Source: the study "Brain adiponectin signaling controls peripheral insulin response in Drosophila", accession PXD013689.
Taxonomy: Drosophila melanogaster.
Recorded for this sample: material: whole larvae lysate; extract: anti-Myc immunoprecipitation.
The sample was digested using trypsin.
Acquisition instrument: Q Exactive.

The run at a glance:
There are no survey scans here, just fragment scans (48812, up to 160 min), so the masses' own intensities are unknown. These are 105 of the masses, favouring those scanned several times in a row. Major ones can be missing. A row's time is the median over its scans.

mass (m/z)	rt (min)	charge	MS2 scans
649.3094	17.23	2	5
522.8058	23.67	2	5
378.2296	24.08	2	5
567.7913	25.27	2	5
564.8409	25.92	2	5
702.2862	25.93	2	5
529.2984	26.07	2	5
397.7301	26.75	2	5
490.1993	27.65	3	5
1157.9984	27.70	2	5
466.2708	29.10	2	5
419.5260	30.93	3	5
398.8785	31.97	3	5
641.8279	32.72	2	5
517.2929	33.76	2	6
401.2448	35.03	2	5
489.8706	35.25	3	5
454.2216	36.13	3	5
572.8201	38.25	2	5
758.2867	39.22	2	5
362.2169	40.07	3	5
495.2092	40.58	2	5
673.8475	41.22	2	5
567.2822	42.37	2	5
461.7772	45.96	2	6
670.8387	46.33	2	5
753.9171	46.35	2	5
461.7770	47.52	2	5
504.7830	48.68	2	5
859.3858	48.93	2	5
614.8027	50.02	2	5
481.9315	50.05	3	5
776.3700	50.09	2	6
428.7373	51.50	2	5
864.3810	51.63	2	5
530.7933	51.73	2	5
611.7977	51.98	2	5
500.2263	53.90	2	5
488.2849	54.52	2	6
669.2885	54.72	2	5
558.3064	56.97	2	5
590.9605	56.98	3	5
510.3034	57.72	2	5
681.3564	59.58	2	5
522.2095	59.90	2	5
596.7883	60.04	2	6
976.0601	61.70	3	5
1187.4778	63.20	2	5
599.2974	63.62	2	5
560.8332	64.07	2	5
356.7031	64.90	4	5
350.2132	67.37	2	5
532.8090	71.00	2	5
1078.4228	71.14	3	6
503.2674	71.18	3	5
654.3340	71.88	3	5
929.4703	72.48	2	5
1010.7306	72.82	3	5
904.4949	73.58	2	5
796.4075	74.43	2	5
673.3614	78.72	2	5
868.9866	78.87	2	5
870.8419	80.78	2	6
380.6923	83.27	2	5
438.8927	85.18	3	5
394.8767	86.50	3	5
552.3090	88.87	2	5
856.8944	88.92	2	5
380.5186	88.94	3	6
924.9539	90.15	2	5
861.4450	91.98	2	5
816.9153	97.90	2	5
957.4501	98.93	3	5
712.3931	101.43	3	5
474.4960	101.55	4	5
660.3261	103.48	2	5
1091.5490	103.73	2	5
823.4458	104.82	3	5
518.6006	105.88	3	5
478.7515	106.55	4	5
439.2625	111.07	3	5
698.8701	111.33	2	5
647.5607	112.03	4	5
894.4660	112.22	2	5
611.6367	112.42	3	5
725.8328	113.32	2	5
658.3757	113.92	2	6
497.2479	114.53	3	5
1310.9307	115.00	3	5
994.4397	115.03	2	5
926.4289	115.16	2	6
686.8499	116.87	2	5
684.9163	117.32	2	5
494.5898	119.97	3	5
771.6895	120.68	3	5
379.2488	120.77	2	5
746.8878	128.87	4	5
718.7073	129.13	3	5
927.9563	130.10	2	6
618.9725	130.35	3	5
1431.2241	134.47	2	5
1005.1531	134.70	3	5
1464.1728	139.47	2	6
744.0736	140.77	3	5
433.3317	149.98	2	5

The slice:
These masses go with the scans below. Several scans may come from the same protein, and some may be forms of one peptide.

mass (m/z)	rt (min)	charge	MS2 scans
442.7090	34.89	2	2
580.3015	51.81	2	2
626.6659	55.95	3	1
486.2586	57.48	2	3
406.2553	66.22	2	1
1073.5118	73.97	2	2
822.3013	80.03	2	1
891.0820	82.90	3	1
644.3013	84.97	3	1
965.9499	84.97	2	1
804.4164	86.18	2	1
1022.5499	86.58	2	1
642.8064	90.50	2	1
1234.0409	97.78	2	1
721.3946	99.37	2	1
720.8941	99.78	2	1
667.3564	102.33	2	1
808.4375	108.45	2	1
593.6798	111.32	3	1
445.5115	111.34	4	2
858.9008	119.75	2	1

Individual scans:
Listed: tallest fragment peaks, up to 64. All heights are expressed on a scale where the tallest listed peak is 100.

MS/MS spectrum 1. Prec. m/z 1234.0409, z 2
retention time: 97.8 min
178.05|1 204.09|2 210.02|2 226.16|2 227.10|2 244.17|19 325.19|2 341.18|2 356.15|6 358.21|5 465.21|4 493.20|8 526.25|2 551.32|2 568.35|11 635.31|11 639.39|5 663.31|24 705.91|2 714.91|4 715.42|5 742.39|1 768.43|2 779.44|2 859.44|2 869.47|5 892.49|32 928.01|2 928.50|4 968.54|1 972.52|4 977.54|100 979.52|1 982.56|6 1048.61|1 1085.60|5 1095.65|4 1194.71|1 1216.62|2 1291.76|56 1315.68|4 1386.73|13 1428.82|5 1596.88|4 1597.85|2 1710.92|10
Marked peaks: no assignments
Suggested sequence: no peptide assigned

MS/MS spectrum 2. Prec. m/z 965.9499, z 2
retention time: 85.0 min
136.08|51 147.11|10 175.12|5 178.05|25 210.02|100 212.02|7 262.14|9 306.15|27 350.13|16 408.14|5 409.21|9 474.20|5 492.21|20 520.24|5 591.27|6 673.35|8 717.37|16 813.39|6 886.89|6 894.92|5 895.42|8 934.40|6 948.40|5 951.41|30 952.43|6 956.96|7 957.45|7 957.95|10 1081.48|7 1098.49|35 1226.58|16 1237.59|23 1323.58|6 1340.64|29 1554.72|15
Marked peaks: 147.11 (y1) | 262.14 (y2) | 409.21 (y3) | 951.41 (y8) | 1098.49 (y9) | 1226.58 (y10) | 1340.64 (y11) | 1554.72 (y13) | 813.39 (y14(2+)) | 894.92 (y15(2+)) | 306.15 (b3) | 492.21 (b5) | 591.27 (b6) | 520.24 (y4-H2O) | 934.40 (y8-NH3) | 1323.58 (y11-NH3) | 474.20 (b5-H2O) | 956.96 (precursor-H2O(2+)) | 957.45 (precursor-NH3(2+)) | 350.13 (int YAD) | 136.08 (imm Y) | 895.42 (y15(2+) 13C) | 957.95 (precursor-NH3(2+) 13C)
Suggested sequence: AAYADVNKFGNNQEFDK (high, 99%)
Protein: Signal recognition particle subunit SRP72 (Srp72, Q5BHY9)

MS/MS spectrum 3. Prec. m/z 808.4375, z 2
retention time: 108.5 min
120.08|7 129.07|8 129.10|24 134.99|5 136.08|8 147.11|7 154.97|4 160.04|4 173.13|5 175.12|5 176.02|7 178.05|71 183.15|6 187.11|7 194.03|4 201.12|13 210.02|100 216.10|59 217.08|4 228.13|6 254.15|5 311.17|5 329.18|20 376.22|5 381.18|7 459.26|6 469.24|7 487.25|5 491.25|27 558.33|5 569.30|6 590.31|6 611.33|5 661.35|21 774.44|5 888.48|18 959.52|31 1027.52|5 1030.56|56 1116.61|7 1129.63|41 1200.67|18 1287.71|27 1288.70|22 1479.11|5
Marked peaks: 147.11 (y1) | 376.22 (y3) | 491.25 (y4) | 590.31 (y5) | 661.35 (y6) | 774.44 (y7) | 888.48 (y8) | 959.52 (y9) | 1030.56 (y10) | 1129.63 (y11) | 1200.67 (y12) | 1287.71 (y13) | 216.10 (b2) | 329.18 (b3) | 487.25 (b5) | 129.10 (y1-H2O) | 311.17 (b3-H2O) | 469.24 (b5-H2O) | 569.30 (b6-NH3) | 459.26 (a5) | 173.13 (int LS-CO) | 201.12 (int LS) | 228.13 (int NL)
Suggested sequence: TNLSAVAANLAVDQTK (high, 99%)
Protein: Signal recognition particle subunit SRP72 (Srp72, Q5BHY9)

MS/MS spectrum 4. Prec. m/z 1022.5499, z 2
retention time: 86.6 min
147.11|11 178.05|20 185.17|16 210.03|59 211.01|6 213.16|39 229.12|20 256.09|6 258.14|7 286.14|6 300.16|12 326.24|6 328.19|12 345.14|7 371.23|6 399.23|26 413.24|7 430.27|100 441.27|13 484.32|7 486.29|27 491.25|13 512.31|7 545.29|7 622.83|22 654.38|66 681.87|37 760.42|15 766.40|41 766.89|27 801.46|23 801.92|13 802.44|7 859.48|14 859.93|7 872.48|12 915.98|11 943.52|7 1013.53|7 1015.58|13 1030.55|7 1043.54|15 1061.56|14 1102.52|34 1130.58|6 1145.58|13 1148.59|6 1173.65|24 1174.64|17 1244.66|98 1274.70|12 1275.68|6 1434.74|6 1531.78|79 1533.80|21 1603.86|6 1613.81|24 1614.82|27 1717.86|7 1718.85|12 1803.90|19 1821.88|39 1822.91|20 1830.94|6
Marked peaks: 147.11 (y1) | 430.27 (y4) | 545.29 (y5) | 760.42 (y7) | 859.48 (y8) | 1015.58 (y10) | 1173.65 (y12) | 1274.70 (y13) | 1434.74 (y14) | 1531.78 (y15) | 766.40 (y15(2+)) | 801.92 (y16(2+)) | 1717.86 (y17) | 1830.94 (y18) | 915.98 (y18(2+)) | 213.16 (b2) | 326.24 (b3) | 441.27 (b4) | 512.31 (b5) | 1613.81 (b16) | 413.24 (y4-NH3) | 185.17 (a2) | 484.32 (a5) | 1013.53 (precursor-NH3(2+)) | 258.14 (int TGV) | 300.16 (int LDA) | 1614.82 (b16 13C) | 1718.85 (y17 13C)
Suggested sequence: VLLDAPC[Carbamidomethyl]TGTGVVSKDPSVK at M+1 (high, 99%)
Protein: LD11307p (Dmel\CG8545, A1Z909)

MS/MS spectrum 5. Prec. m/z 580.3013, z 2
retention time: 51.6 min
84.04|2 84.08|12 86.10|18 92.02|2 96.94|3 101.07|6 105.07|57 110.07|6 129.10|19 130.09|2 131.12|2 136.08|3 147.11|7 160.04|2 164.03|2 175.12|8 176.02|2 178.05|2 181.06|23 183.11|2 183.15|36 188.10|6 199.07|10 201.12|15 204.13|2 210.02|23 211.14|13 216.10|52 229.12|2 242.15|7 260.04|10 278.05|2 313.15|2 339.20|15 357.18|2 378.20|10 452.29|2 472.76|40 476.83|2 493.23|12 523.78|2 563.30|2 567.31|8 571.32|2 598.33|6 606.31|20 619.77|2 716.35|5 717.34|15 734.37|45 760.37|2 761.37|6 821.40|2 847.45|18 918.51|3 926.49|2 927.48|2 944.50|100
Marked peaks: 147.11 (y1) | 204.13 (y2) | 378.20 (y4) | 493.23 (y5) | 606.31 (y6) | 734.37 (y7) | 847.45 (y8) | 944.50 (y9) | 472.76 (y9(2+)) | 216.10 (b2) | 313.15 (b3) | 129.10 (y1-H2O) | 130.09 (y1-NH3) | 716.35 (y7-H2O) | 717.34 (y7-NH3) | 926.49 (y9-H2O) | 927.48 (y9-NH3) | 199.07 (b2-NH3) | 188.10 (a2) | 183.15 (int PI-CO) | 201.12 (int ID-CO) | 211.14 (int PI) | 229.12 (int ID) | 242.15 (int IQ) | 339.20 (int QPI) | 357.18 (int QID) | 452.29 (int PIQI) | 567.31 (int PIQID) | 84.04 (imm Q-NH3) | 84.08 (imm K-NH3) | 86.10 (imm L/I) | 101.07 (imm Q)
Suggested sequence: SQPIQIDSSGK (high, 99%)
Protein: Phosphatidylinositol 5-phosphate 4-kinase, isoform A (PIP4K, Q8SXX1)

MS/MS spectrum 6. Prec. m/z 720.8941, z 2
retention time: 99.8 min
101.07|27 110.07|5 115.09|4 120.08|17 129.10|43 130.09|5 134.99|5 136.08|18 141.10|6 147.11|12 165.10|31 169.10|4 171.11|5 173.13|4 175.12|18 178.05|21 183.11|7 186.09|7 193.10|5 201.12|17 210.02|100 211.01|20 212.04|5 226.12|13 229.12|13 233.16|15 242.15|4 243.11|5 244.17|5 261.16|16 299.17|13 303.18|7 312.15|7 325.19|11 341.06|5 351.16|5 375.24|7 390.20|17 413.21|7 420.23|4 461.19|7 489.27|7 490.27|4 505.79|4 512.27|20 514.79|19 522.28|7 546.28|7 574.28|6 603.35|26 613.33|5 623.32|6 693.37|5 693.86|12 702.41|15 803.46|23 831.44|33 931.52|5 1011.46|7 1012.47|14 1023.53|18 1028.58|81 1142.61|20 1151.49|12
Marked peaks: 175.12 (y1) | 375.24 (y3) | 490.27 (y4) | 603.35 (y5) | 702.41 (y6) | 803.46 (y7) | 931.52 (y8) | 1028.58 (y9) | 514.79 (y9(2+)) | 1142.61 (y10) | 171.11 (b2) | 299.17 (b3) | 413.21 (b4) | 505.79 (y9-H2O(2+)) | 101.07 (imm Q)
Suggested sequence: LGQNPQTVLDLSR (high, 99%)
Protein: Ankyrin repeat-rich membrane spanning, isoform P (Arms, Q9W2I0)

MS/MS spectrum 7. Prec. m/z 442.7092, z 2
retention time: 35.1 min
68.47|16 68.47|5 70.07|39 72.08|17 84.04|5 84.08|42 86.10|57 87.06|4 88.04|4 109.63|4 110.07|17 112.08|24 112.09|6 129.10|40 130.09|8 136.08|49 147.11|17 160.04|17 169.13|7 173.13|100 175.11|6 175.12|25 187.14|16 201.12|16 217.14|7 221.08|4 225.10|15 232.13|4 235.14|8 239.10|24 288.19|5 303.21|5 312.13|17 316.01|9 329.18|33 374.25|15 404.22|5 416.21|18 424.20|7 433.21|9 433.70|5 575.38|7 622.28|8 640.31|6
Marked peaks: no assignments
Suggested sequence: unassigned

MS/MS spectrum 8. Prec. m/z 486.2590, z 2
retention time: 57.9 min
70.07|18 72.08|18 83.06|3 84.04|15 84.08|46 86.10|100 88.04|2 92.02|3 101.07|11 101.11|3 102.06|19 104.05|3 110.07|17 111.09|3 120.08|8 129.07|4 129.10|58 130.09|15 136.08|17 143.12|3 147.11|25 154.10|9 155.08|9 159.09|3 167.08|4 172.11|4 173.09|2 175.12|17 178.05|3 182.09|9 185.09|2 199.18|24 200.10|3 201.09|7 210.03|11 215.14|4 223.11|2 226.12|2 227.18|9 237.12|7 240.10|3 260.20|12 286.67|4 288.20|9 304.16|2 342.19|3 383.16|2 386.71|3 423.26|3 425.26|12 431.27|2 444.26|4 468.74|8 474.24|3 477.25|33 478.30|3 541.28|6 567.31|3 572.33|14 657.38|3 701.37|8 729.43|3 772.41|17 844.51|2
Marked peaks: 175.12 (y1) | 288.20 (y2) | 425.26 (y3) | 572.33 (y4) | 286.67 (y4(2+)) | 701.37 (y5) | 772.41 (y6) | 386.71 (y6(2+)) | 200.10 (b2) | 342.19 (y5-H2O(2+)) | 182.09 (b2-H2O) | 383.16 (b4-NH3) | 101.07 (a1) | 172.11 (a2) | 477.25 (precursor-H2O(2+)) | 173.09 (int AE-CO) | 201.09 (int AE) | 84.04 (imm E-H2O) | 86.10 (imm L/I) | 102.06 (imm E) | 110.07 (imm H) | 120.08 (imm F)
Suggested sequence: QAAEFHLR (high, 99%)
Protein: Signal recognition particle subunit SRP72 (Srp72, Q5BHY9)

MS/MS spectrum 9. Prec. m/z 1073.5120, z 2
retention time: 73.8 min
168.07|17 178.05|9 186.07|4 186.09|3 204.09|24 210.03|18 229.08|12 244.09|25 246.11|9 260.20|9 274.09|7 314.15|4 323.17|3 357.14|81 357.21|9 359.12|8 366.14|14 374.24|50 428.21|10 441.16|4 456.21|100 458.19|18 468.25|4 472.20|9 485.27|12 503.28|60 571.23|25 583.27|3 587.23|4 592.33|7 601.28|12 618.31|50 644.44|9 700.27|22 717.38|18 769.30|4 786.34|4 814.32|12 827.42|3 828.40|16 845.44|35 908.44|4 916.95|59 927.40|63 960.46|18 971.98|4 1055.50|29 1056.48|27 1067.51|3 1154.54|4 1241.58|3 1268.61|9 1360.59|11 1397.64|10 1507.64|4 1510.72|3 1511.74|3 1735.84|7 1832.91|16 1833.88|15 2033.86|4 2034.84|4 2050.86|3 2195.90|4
Marked peaks: 260.20 (y2) | 592.33 (y6) | 1067.51 (y11) | 1154.54 (y12) | 1268.61 (y13) | 1397.64 (y14) | 1510.72 (y15) | 1735.84 (y17) | 1832.91 (y18) | 916.95 (y18(2+)) | 186.09 (b2) | 314.15 (b3) | 908.44 (y18-NH3(2+)) | 971.98 (y19-H2O(2+)) | 618.31 (b6-H2O)
Suggested sequence: GQQPPQLENSTSSAESSSALK (high, 98%)
Protein: non-specific serine/threonine protein kinase (SRPK, A0A6M3Q7C8)

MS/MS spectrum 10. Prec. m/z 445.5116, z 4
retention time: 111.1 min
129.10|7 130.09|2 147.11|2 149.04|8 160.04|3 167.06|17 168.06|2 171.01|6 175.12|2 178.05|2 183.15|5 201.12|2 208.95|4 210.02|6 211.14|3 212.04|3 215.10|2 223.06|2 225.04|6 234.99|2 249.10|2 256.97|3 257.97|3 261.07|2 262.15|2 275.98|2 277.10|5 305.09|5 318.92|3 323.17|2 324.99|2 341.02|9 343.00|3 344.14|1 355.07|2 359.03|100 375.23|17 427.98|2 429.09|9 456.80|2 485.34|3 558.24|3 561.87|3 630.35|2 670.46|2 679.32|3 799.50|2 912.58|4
Marked peaks: 147.11 (y1) | 485.34 (y4) | 670.46 (y6) | 799.50 (y7) | 912.58 (y8) | 456.80 (y8(2+)) | 561.87 (y10(2+)) | 215.10 (b2) | 558.24 (b5) | 129.10 (y1-H2O) | 130.09 (y1-NH3)
Suggested sequence: VDIDDVPILEGKPIKK (fairly high, 90%)
Protein: LD11307p (Dmel\CG8545, A1Z909)

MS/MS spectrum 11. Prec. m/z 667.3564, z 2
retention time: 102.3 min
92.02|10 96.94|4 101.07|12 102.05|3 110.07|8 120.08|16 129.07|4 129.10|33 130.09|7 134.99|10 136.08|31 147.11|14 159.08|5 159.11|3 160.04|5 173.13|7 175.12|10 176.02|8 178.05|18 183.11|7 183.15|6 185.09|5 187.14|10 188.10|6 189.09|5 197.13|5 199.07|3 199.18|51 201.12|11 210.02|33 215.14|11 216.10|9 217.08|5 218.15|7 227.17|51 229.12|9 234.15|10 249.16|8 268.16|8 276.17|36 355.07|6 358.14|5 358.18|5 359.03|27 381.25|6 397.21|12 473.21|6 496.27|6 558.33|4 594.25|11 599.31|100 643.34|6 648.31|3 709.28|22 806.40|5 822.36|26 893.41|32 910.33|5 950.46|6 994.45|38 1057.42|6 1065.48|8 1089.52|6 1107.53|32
Marked peaks: 147.11 (y1) | 218.15 (y2) | 594.25 (y5) | 709.28 (y6) | 822.36 (y7) | 893.41 (y8) | 994.45 (y9) | 1107.53 (y10) | 227.17 (b2) | 129.10 (y1-H2O) | 130.09 (y1-NH3) | 201.12 (y2-NH3) | 1089.52 (y10-H2O) | 199.18 (a2)
Suggested sequence: LLLTAIDC[Carbamidomethyl]TDAK (high, 99%)
Protein: LD11307p (Dmel\CG8545, A1Z909)

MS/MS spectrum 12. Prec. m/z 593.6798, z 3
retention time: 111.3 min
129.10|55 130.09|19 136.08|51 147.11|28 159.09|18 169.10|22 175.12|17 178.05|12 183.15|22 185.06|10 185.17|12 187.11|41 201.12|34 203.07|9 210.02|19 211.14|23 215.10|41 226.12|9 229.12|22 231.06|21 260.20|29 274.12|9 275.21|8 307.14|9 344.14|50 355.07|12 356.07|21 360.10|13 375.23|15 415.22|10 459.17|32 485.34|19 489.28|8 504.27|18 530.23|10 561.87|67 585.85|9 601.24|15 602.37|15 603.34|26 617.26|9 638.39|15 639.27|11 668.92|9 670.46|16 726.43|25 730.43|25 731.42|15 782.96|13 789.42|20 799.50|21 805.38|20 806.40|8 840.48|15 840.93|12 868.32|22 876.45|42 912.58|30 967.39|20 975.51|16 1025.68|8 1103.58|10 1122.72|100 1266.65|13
Same neutral mass as scan 10, in a different charge state and at about the same time. Recurring here: scan 10's b2, y1, y4, y6, y7, y8 and y10(2+).
Marked peaks: 147.11 (y1) | 275.21 (y2) | 485.34 (y4) | 670.46 (y6) | 799.50 (y7) | 912.58 (y8) | 1025.68 (y9) | 1122.72 (y10) | 561.87 (y10(2+)) | 668.92 (y12(2+)) | 726.43 (y13(2+)) | 782.96 (y14(2+)) | 840.48 (y15(2+)) | 215.10 (b2) | 129.10 (y1-H2O) | 130.09 (y1-NH3) | 187.11 (a2) | 344.14 (int DID) | 459.17 (int DIDD) | 638.39 (int PILEGK)
Suggested sequence: VDIDDVPILEGKPIKK (high, 99%)
Protein: LD11307p (Dmel\CG8545, A1Z909)
Likely interfering peptide: VGDNKYQVSWVEDIK (3+, m/z 593.97): 260.20 (y2) | 504.27 (y4) | 603.34 (y5) | 805.38 (b7) | 876.45 (y7) | 975.51 (y8)

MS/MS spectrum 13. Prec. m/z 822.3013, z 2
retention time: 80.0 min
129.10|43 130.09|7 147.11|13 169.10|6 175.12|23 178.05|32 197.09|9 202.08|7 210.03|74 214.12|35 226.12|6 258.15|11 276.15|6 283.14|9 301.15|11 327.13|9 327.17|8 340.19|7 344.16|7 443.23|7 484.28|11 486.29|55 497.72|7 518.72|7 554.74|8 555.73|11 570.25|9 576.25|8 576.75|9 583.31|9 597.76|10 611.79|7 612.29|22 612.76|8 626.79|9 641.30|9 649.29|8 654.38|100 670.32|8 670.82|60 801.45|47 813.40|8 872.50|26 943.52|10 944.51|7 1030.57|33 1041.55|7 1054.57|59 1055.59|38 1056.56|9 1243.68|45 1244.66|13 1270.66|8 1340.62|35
Marked peaks: no assignments
Suggested sequence: none found

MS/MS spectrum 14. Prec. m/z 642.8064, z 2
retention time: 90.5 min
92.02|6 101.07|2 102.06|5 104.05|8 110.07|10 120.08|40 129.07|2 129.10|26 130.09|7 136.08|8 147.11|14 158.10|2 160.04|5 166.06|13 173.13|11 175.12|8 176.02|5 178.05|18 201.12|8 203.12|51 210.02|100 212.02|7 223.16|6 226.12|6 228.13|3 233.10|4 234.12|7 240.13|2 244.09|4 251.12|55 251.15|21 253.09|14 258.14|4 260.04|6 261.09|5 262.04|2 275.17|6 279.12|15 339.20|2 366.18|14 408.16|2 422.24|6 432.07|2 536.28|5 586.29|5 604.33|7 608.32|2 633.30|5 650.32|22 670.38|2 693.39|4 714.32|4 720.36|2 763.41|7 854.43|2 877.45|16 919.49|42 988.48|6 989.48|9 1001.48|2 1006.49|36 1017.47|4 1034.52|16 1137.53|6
Marked peaks: 147.11 (y1) | 275.17 (y2) | 422.24 (y3) | 536.28 (y4) | 650.32 (y5) | 763.41 (y6) | 877.45 (y7) | 1006.49 (y8) | 1137.53 (y9) | 279.12 (b2) | 408.16 (b3) | 129.10 (y1-H2O) | 130.09 (y1-NH3) | 258.14 (y2-NH3) | 633.30 (y5-NH3) | 988.48 (y8-H2O) | 989.48 (y8-NH3) | 251.12 (a2) | 101.07 (imm Q) | 102.06 (imm E) | 104.05 (imm M) | 120.08 (imm F)
Suggested sequence: FMENINNFQK (high, 99%)
Protein: Muscle-specific protein 20 (Mp20, P14318)

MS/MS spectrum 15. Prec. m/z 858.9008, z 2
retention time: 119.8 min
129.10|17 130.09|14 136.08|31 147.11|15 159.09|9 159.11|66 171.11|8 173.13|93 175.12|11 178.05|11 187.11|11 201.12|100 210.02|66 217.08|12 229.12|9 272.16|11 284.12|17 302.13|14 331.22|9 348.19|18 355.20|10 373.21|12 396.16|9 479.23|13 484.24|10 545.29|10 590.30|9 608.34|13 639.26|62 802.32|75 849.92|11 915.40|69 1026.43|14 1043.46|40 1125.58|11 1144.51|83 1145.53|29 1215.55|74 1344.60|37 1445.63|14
Marked peaks: 147.11 (y1) | 348.19 (y3) | 479.23 (y4) | 639.26 (y5) | 802.32 (y6) | 915.40 (y7) | 1043.46 (y8) | 1144.51 (y9) | 1215.55 (y10) | 1344.60 (y11) | 1445.63 (y12) | 201.12 (b2) | 272.16 (b3) | 373.21 (b4) | 129.10 (y1-H2O) | 130.09 (y1-NH3) | 1026.43 (y8-NH3) | 355.20 (b4-H2O) | 484.24 (b5-H2O) | 173.13 (a2) | 284.12 (int ATE-H2O) | 302.13 (int ATE) | 136.08 (imm Y)
Suggested sequence: SLATEATQLYC[Carbamidomethyl]MNSK (high, 99%)
Protein: non-specific serine/threonine protein kinase (SRPK, A0A6M3Q7C8)

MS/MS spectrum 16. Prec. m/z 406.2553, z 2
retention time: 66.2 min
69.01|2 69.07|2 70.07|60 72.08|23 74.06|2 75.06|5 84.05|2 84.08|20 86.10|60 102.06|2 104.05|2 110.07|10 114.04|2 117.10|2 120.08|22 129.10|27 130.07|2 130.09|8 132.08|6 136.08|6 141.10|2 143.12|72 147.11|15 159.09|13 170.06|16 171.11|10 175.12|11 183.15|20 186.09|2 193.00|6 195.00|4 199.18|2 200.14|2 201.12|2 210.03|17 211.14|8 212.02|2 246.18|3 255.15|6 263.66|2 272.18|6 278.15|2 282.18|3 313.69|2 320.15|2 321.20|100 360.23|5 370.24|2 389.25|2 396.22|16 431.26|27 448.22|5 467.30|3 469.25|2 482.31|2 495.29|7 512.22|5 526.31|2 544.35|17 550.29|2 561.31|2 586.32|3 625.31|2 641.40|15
Marked peaks: 147.11 (y1) | 246.18 (y2) | 360.23 (y3) | 431.26 (y4) | 544.35 (y5) | 641.40 (y6) | 321.20 (y6(2+)) | 171.11 (b2) | 129.10 (y1-H2O) | 130.09 (y1-NH3) | 143.12 (a2) | 183.15 (int IP-CO) | 186.09 (int AN) | 211.14 (int IP) | 282.18 (int PLA) | 396.22 (int PLAN) | 495.29 (int PLANV) | 70.07 (imm P) | 72.08 (imm V) | 84.08 (imm K-NH3) | 86.10 (imm L/I)
Suggested sequence: GIPLANVK (high, 99%)
Protein: non-specific serine/threonine protein kinase (SRPK, A0A6M3Q7C8)

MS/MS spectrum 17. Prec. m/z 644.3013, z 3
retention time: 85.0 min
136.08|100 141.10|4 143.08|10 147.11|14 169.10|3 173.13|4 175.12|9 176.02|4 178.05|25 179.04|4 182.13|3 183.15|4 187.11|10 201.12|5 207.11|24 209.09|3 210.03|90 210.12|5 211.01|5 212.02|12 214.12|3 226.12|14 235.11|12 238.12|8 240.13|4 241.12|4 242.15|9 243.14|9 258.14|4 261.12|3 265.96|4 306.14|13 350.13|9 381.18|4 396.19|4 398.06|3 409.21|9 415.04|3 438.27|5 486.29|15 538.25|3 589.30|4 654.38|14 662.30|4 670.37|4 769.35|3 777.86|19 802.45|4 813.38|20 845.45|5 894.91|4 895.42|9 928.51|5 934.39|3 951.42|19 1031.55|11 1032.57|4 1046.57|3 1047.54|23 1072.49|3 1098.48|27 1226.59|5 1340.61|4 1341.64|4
Same neutral mass as scan 2, in a different charge state and at about the same time. Recurring here: scan 2's y1, y3, y8, y9, y10, y11, y14(2+) and y15(2+).
Marked peaks: 147.11 (y1) | 409.21 (y3) | 538.25 (y4) | 951.42 (y8) | 1098.48 (y9) | 1226.59 (y10) | 1340.61 (y11) | 777.86 (y13(2+)) | 813.38 (y14(2+)) | 894.91 (y15(2+)) | 143.08 (b2) | 306.14 (b3) | 934.39 (y8-NH3) | 662.30 (y11-NH3(2+)) | 769.35 (y13-NH3(2+)) | 350.13 (int YAD) | 136.08 (imm Y)
Suggested sequence: AAYADVNKFGNNQEFDK (high, 99%)
Protein: Signal recognition particle subunit SRP72 (Srp72, Q5BHY9)

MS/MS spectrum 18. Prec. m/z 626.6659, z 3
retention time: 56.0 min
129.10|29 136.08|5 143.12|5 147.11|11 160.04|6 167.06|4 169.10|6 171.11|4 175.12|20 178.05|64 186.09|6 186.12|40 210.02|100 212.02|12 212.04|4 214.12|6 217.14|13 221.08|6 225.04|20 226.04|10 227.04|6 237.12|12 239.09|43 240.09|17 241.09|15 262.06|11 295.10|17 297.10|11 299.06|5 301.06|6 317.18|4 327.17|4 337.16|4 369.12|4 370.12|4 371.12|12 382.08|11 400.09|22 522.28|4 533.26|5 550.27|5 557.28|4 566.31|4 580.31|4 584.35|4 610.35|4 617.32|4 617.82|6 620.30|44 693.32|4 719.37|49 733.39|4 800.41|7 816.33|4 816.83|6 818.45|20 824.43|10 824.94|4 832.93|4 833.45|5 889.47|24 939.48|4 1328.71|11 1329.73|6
Marked peaks: 175.12 (y1) | 533.26 (y4) | 620.30 (y5) | 719.37 (y6) | 818.45 (y7) | 889.47 (y8) | 1328.71 (y12) | 733.39 (y13(2+)) | 832.93 (y15(2+)) | 214.12 (b2) | 550.27 (b5) | 580.31 (b11(2+)) | 800.41 (y7-H2O) | 824.43 (y15-NH3(2+)) | 186.12 (a2) | 337.16 (int QAH)
Suggested sequence: NVQAHPDKVAVVSETQR (high, 99%)
Protein: long-chain-fatty-acid--CoA ligase (Fatp1, E1JHE4)

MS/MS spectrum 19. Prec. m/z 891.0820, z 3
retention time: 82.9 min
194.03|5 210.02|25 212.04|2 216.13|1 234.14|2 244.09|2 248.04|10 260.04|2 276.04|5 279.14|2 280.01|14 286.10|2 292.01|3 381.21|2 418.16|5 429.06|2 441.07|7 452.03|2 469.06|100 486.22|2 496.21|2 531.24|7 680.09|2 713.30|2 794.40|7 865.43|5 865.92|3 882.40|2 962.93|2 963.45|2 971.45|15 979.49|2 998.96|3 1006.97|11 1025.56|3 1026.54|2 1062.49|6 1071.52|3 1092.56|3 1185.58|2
Marked peaks: 234.14 (y2) | 381.21 (y3) | 794.40 (y8) | 865.43 (y9) | 979.49 (y10) | 1092.56 (y11) | 971.45 (y19(2+)) | 1006.97 (y20(2+)) | 418.16 (b4) | 531.24 (b5) | 216.13 (y2-H2O) | 1062.49 (y21-NH3(2+)) | 286.10 (b3-H2O) | 713.30 (b7-NH3)
Suggested sequence: SSENLQAPDNANNSHLNAPSSAAFSK (fairly high, 90%)
Protein: non-specific serine/threonine protein kinase (SRPK, A0A6M3Q7C8)

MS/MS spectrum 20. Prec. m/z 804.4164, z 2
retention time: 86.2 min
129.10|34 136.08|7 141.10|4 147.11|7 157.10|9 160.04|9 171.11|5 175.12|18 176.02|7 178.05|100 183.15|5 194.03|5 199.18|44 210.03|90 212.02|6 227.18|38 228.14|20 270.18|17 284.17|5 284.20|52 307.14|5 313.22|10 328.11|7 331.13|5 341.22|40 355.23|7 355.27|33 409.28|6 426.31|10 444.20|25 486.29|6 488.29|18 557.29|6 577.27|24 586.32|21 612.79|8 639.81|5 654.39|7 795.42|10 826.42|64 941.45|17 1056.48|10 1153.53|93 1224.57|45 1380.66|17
Marked peaks: 147.11 (y1) | 307.14 (y2) | 444.20 (y3) | 557.29 (y4) | 826.42 (y7) | 941.45 (y8) | 1056.48 (y9) | 1153.53 (y10) | 577.27 (y10(2+)) | 1224.57 (y11) | 612.79 (y11(2+)) | 1380.66 (y13) | 227.18 (b2) | 284.20 (b3) | 129.10 (y1-H2O) | 199.18 (a2) | 157.10 (int GV) | 171.11 (int LG) | 228.14 (int GVA) | 270.18 (int LGV) | 328.11 (int PDD) | 341.22 (int LGVA)
Suggested sequence: ILGVAPDDPTALHC[Carbamidomethyl]K at M+1 (high, 99%)
Protein: Signal recognition particle subunit SRP72 (Srp72, Q5BHY9)

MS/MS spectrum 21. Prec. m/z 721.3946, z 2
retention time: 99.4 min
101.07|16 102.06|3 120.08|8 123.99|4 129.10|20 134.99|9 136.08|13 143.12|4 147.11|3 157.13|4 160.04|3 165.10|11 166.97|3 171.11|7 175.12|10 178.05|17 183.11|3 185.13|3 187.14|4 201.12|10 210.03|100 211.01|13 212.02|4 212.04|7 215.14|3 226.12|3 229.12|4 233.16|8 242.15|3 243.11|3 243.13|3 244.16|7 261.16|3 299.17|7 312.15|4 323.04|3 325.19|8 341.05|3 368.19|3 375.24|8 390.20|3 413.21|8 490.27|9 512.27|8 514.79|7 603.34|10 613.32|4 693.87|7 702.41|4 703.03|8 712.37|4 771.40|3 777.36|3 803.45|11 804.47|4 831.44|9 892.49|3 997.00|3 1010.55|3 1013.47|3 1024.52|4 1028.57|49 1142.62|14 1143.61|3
Marked peaks: 175.12 (y1) | 375.24 (y3) | 490.27 (y4) | 603.34 (y5) | 702.41 (y6) | 1028.57 (y9) | 514.79 (y9(2+)) | 1142.62 (y10) | 171.11 (b2) | 299.17 (b3) | 413.21 (b4) | 1010.55 (y9-H2O) | 143.12 (a2) | 101.07 (imm Q)
Suggested sequence: LGQNPQTVLDLSR at M+1 (high, 99%)
Protein: Ankyrin repeat-rich membrane spanning, isoform P (Arms, Q9W2I0)

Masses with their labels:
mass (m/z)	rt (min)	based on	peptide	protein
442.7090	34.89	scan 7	unassigned	-
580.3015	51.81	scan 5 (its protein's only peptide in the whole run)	SQPIQIDSSGK	PIP4K (rests on one peptide)
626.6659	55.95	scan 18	NVQAHPDKVAVVSETQR	Fatp1
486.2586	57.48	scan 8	QAAEFHLR	Srp72
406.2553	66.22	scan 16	GIPLANVK	SRPK
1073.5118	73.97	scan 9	GQQPPQLENSTSSAESSSALK	SRPK
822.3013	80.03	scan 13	unassigned	-
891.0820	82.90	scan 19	SSENLQAPDNANNSHLNAPSSAAFSK	SRPK
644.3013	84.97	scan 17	AAYADVNKFGNNQEFDK	Srp72
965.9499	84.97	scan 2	AAYADVNKFGNNQEFDK	Srp72
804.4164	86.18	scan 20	ILGVAPDDPTALHC[Carbamidomethyl]K at M+1	Srp72
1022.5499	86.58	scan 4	VLLDAPC[Carbamidomethyl]TGTGVVSKDPSVK at M+1	LD11307p (A1Z909)
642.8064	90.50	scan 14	FMENINNFQK	Mp20
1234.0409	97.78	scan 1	unassigned	-
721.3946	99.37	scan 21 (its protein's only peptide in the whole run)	LGQNPQTVLDLSR at M+1	Arms (rests on one peptide)
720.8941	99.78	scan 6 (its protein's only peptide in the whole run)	LGQNPQTVLDLSR	Arms (rests on one peptide)
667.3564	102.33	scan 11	LLLTAIDC[Carbamidomethyl]TDAK	LD11307p (A1Z909)
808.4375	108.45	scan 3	TNLSAVAANLAVDQTK	Srp72
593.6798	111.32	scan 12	VDIDDVPILEGKPIKK	LD11307p (A1Z909)
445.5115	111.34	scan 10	VDIDDVPILEGKPIKK	LD11307p (A1Z909)
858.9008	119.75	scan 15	SLATEATQLYC[Carbamidomethyl]MNSK	SRPK

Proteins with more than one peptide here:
- Scans 2, 3, 8, 17 and 20: 4 peptides of Signal recognition particle subunit SRP72 (Srp72, Q5BHY9). These scans cover residues 14-30, 38-52, 148-163 and 446-453 of its 650 residues.
- Scans 4, 10, 11 and 12: 3 peptides of LD11307p (Dmel\CG8545, A1Z909). These scans cover residues 508-527, 545-556 and 845-860 of its 891 residues.
- Scans 9, 15, 16 and 19: 4 peptides of non-specific serine/threonine protein kinase (SRPK, A0A6M3Q7C8). These scans cover residues 58-83, 273-280, 320-334 and 474-494 of its 1009 residues.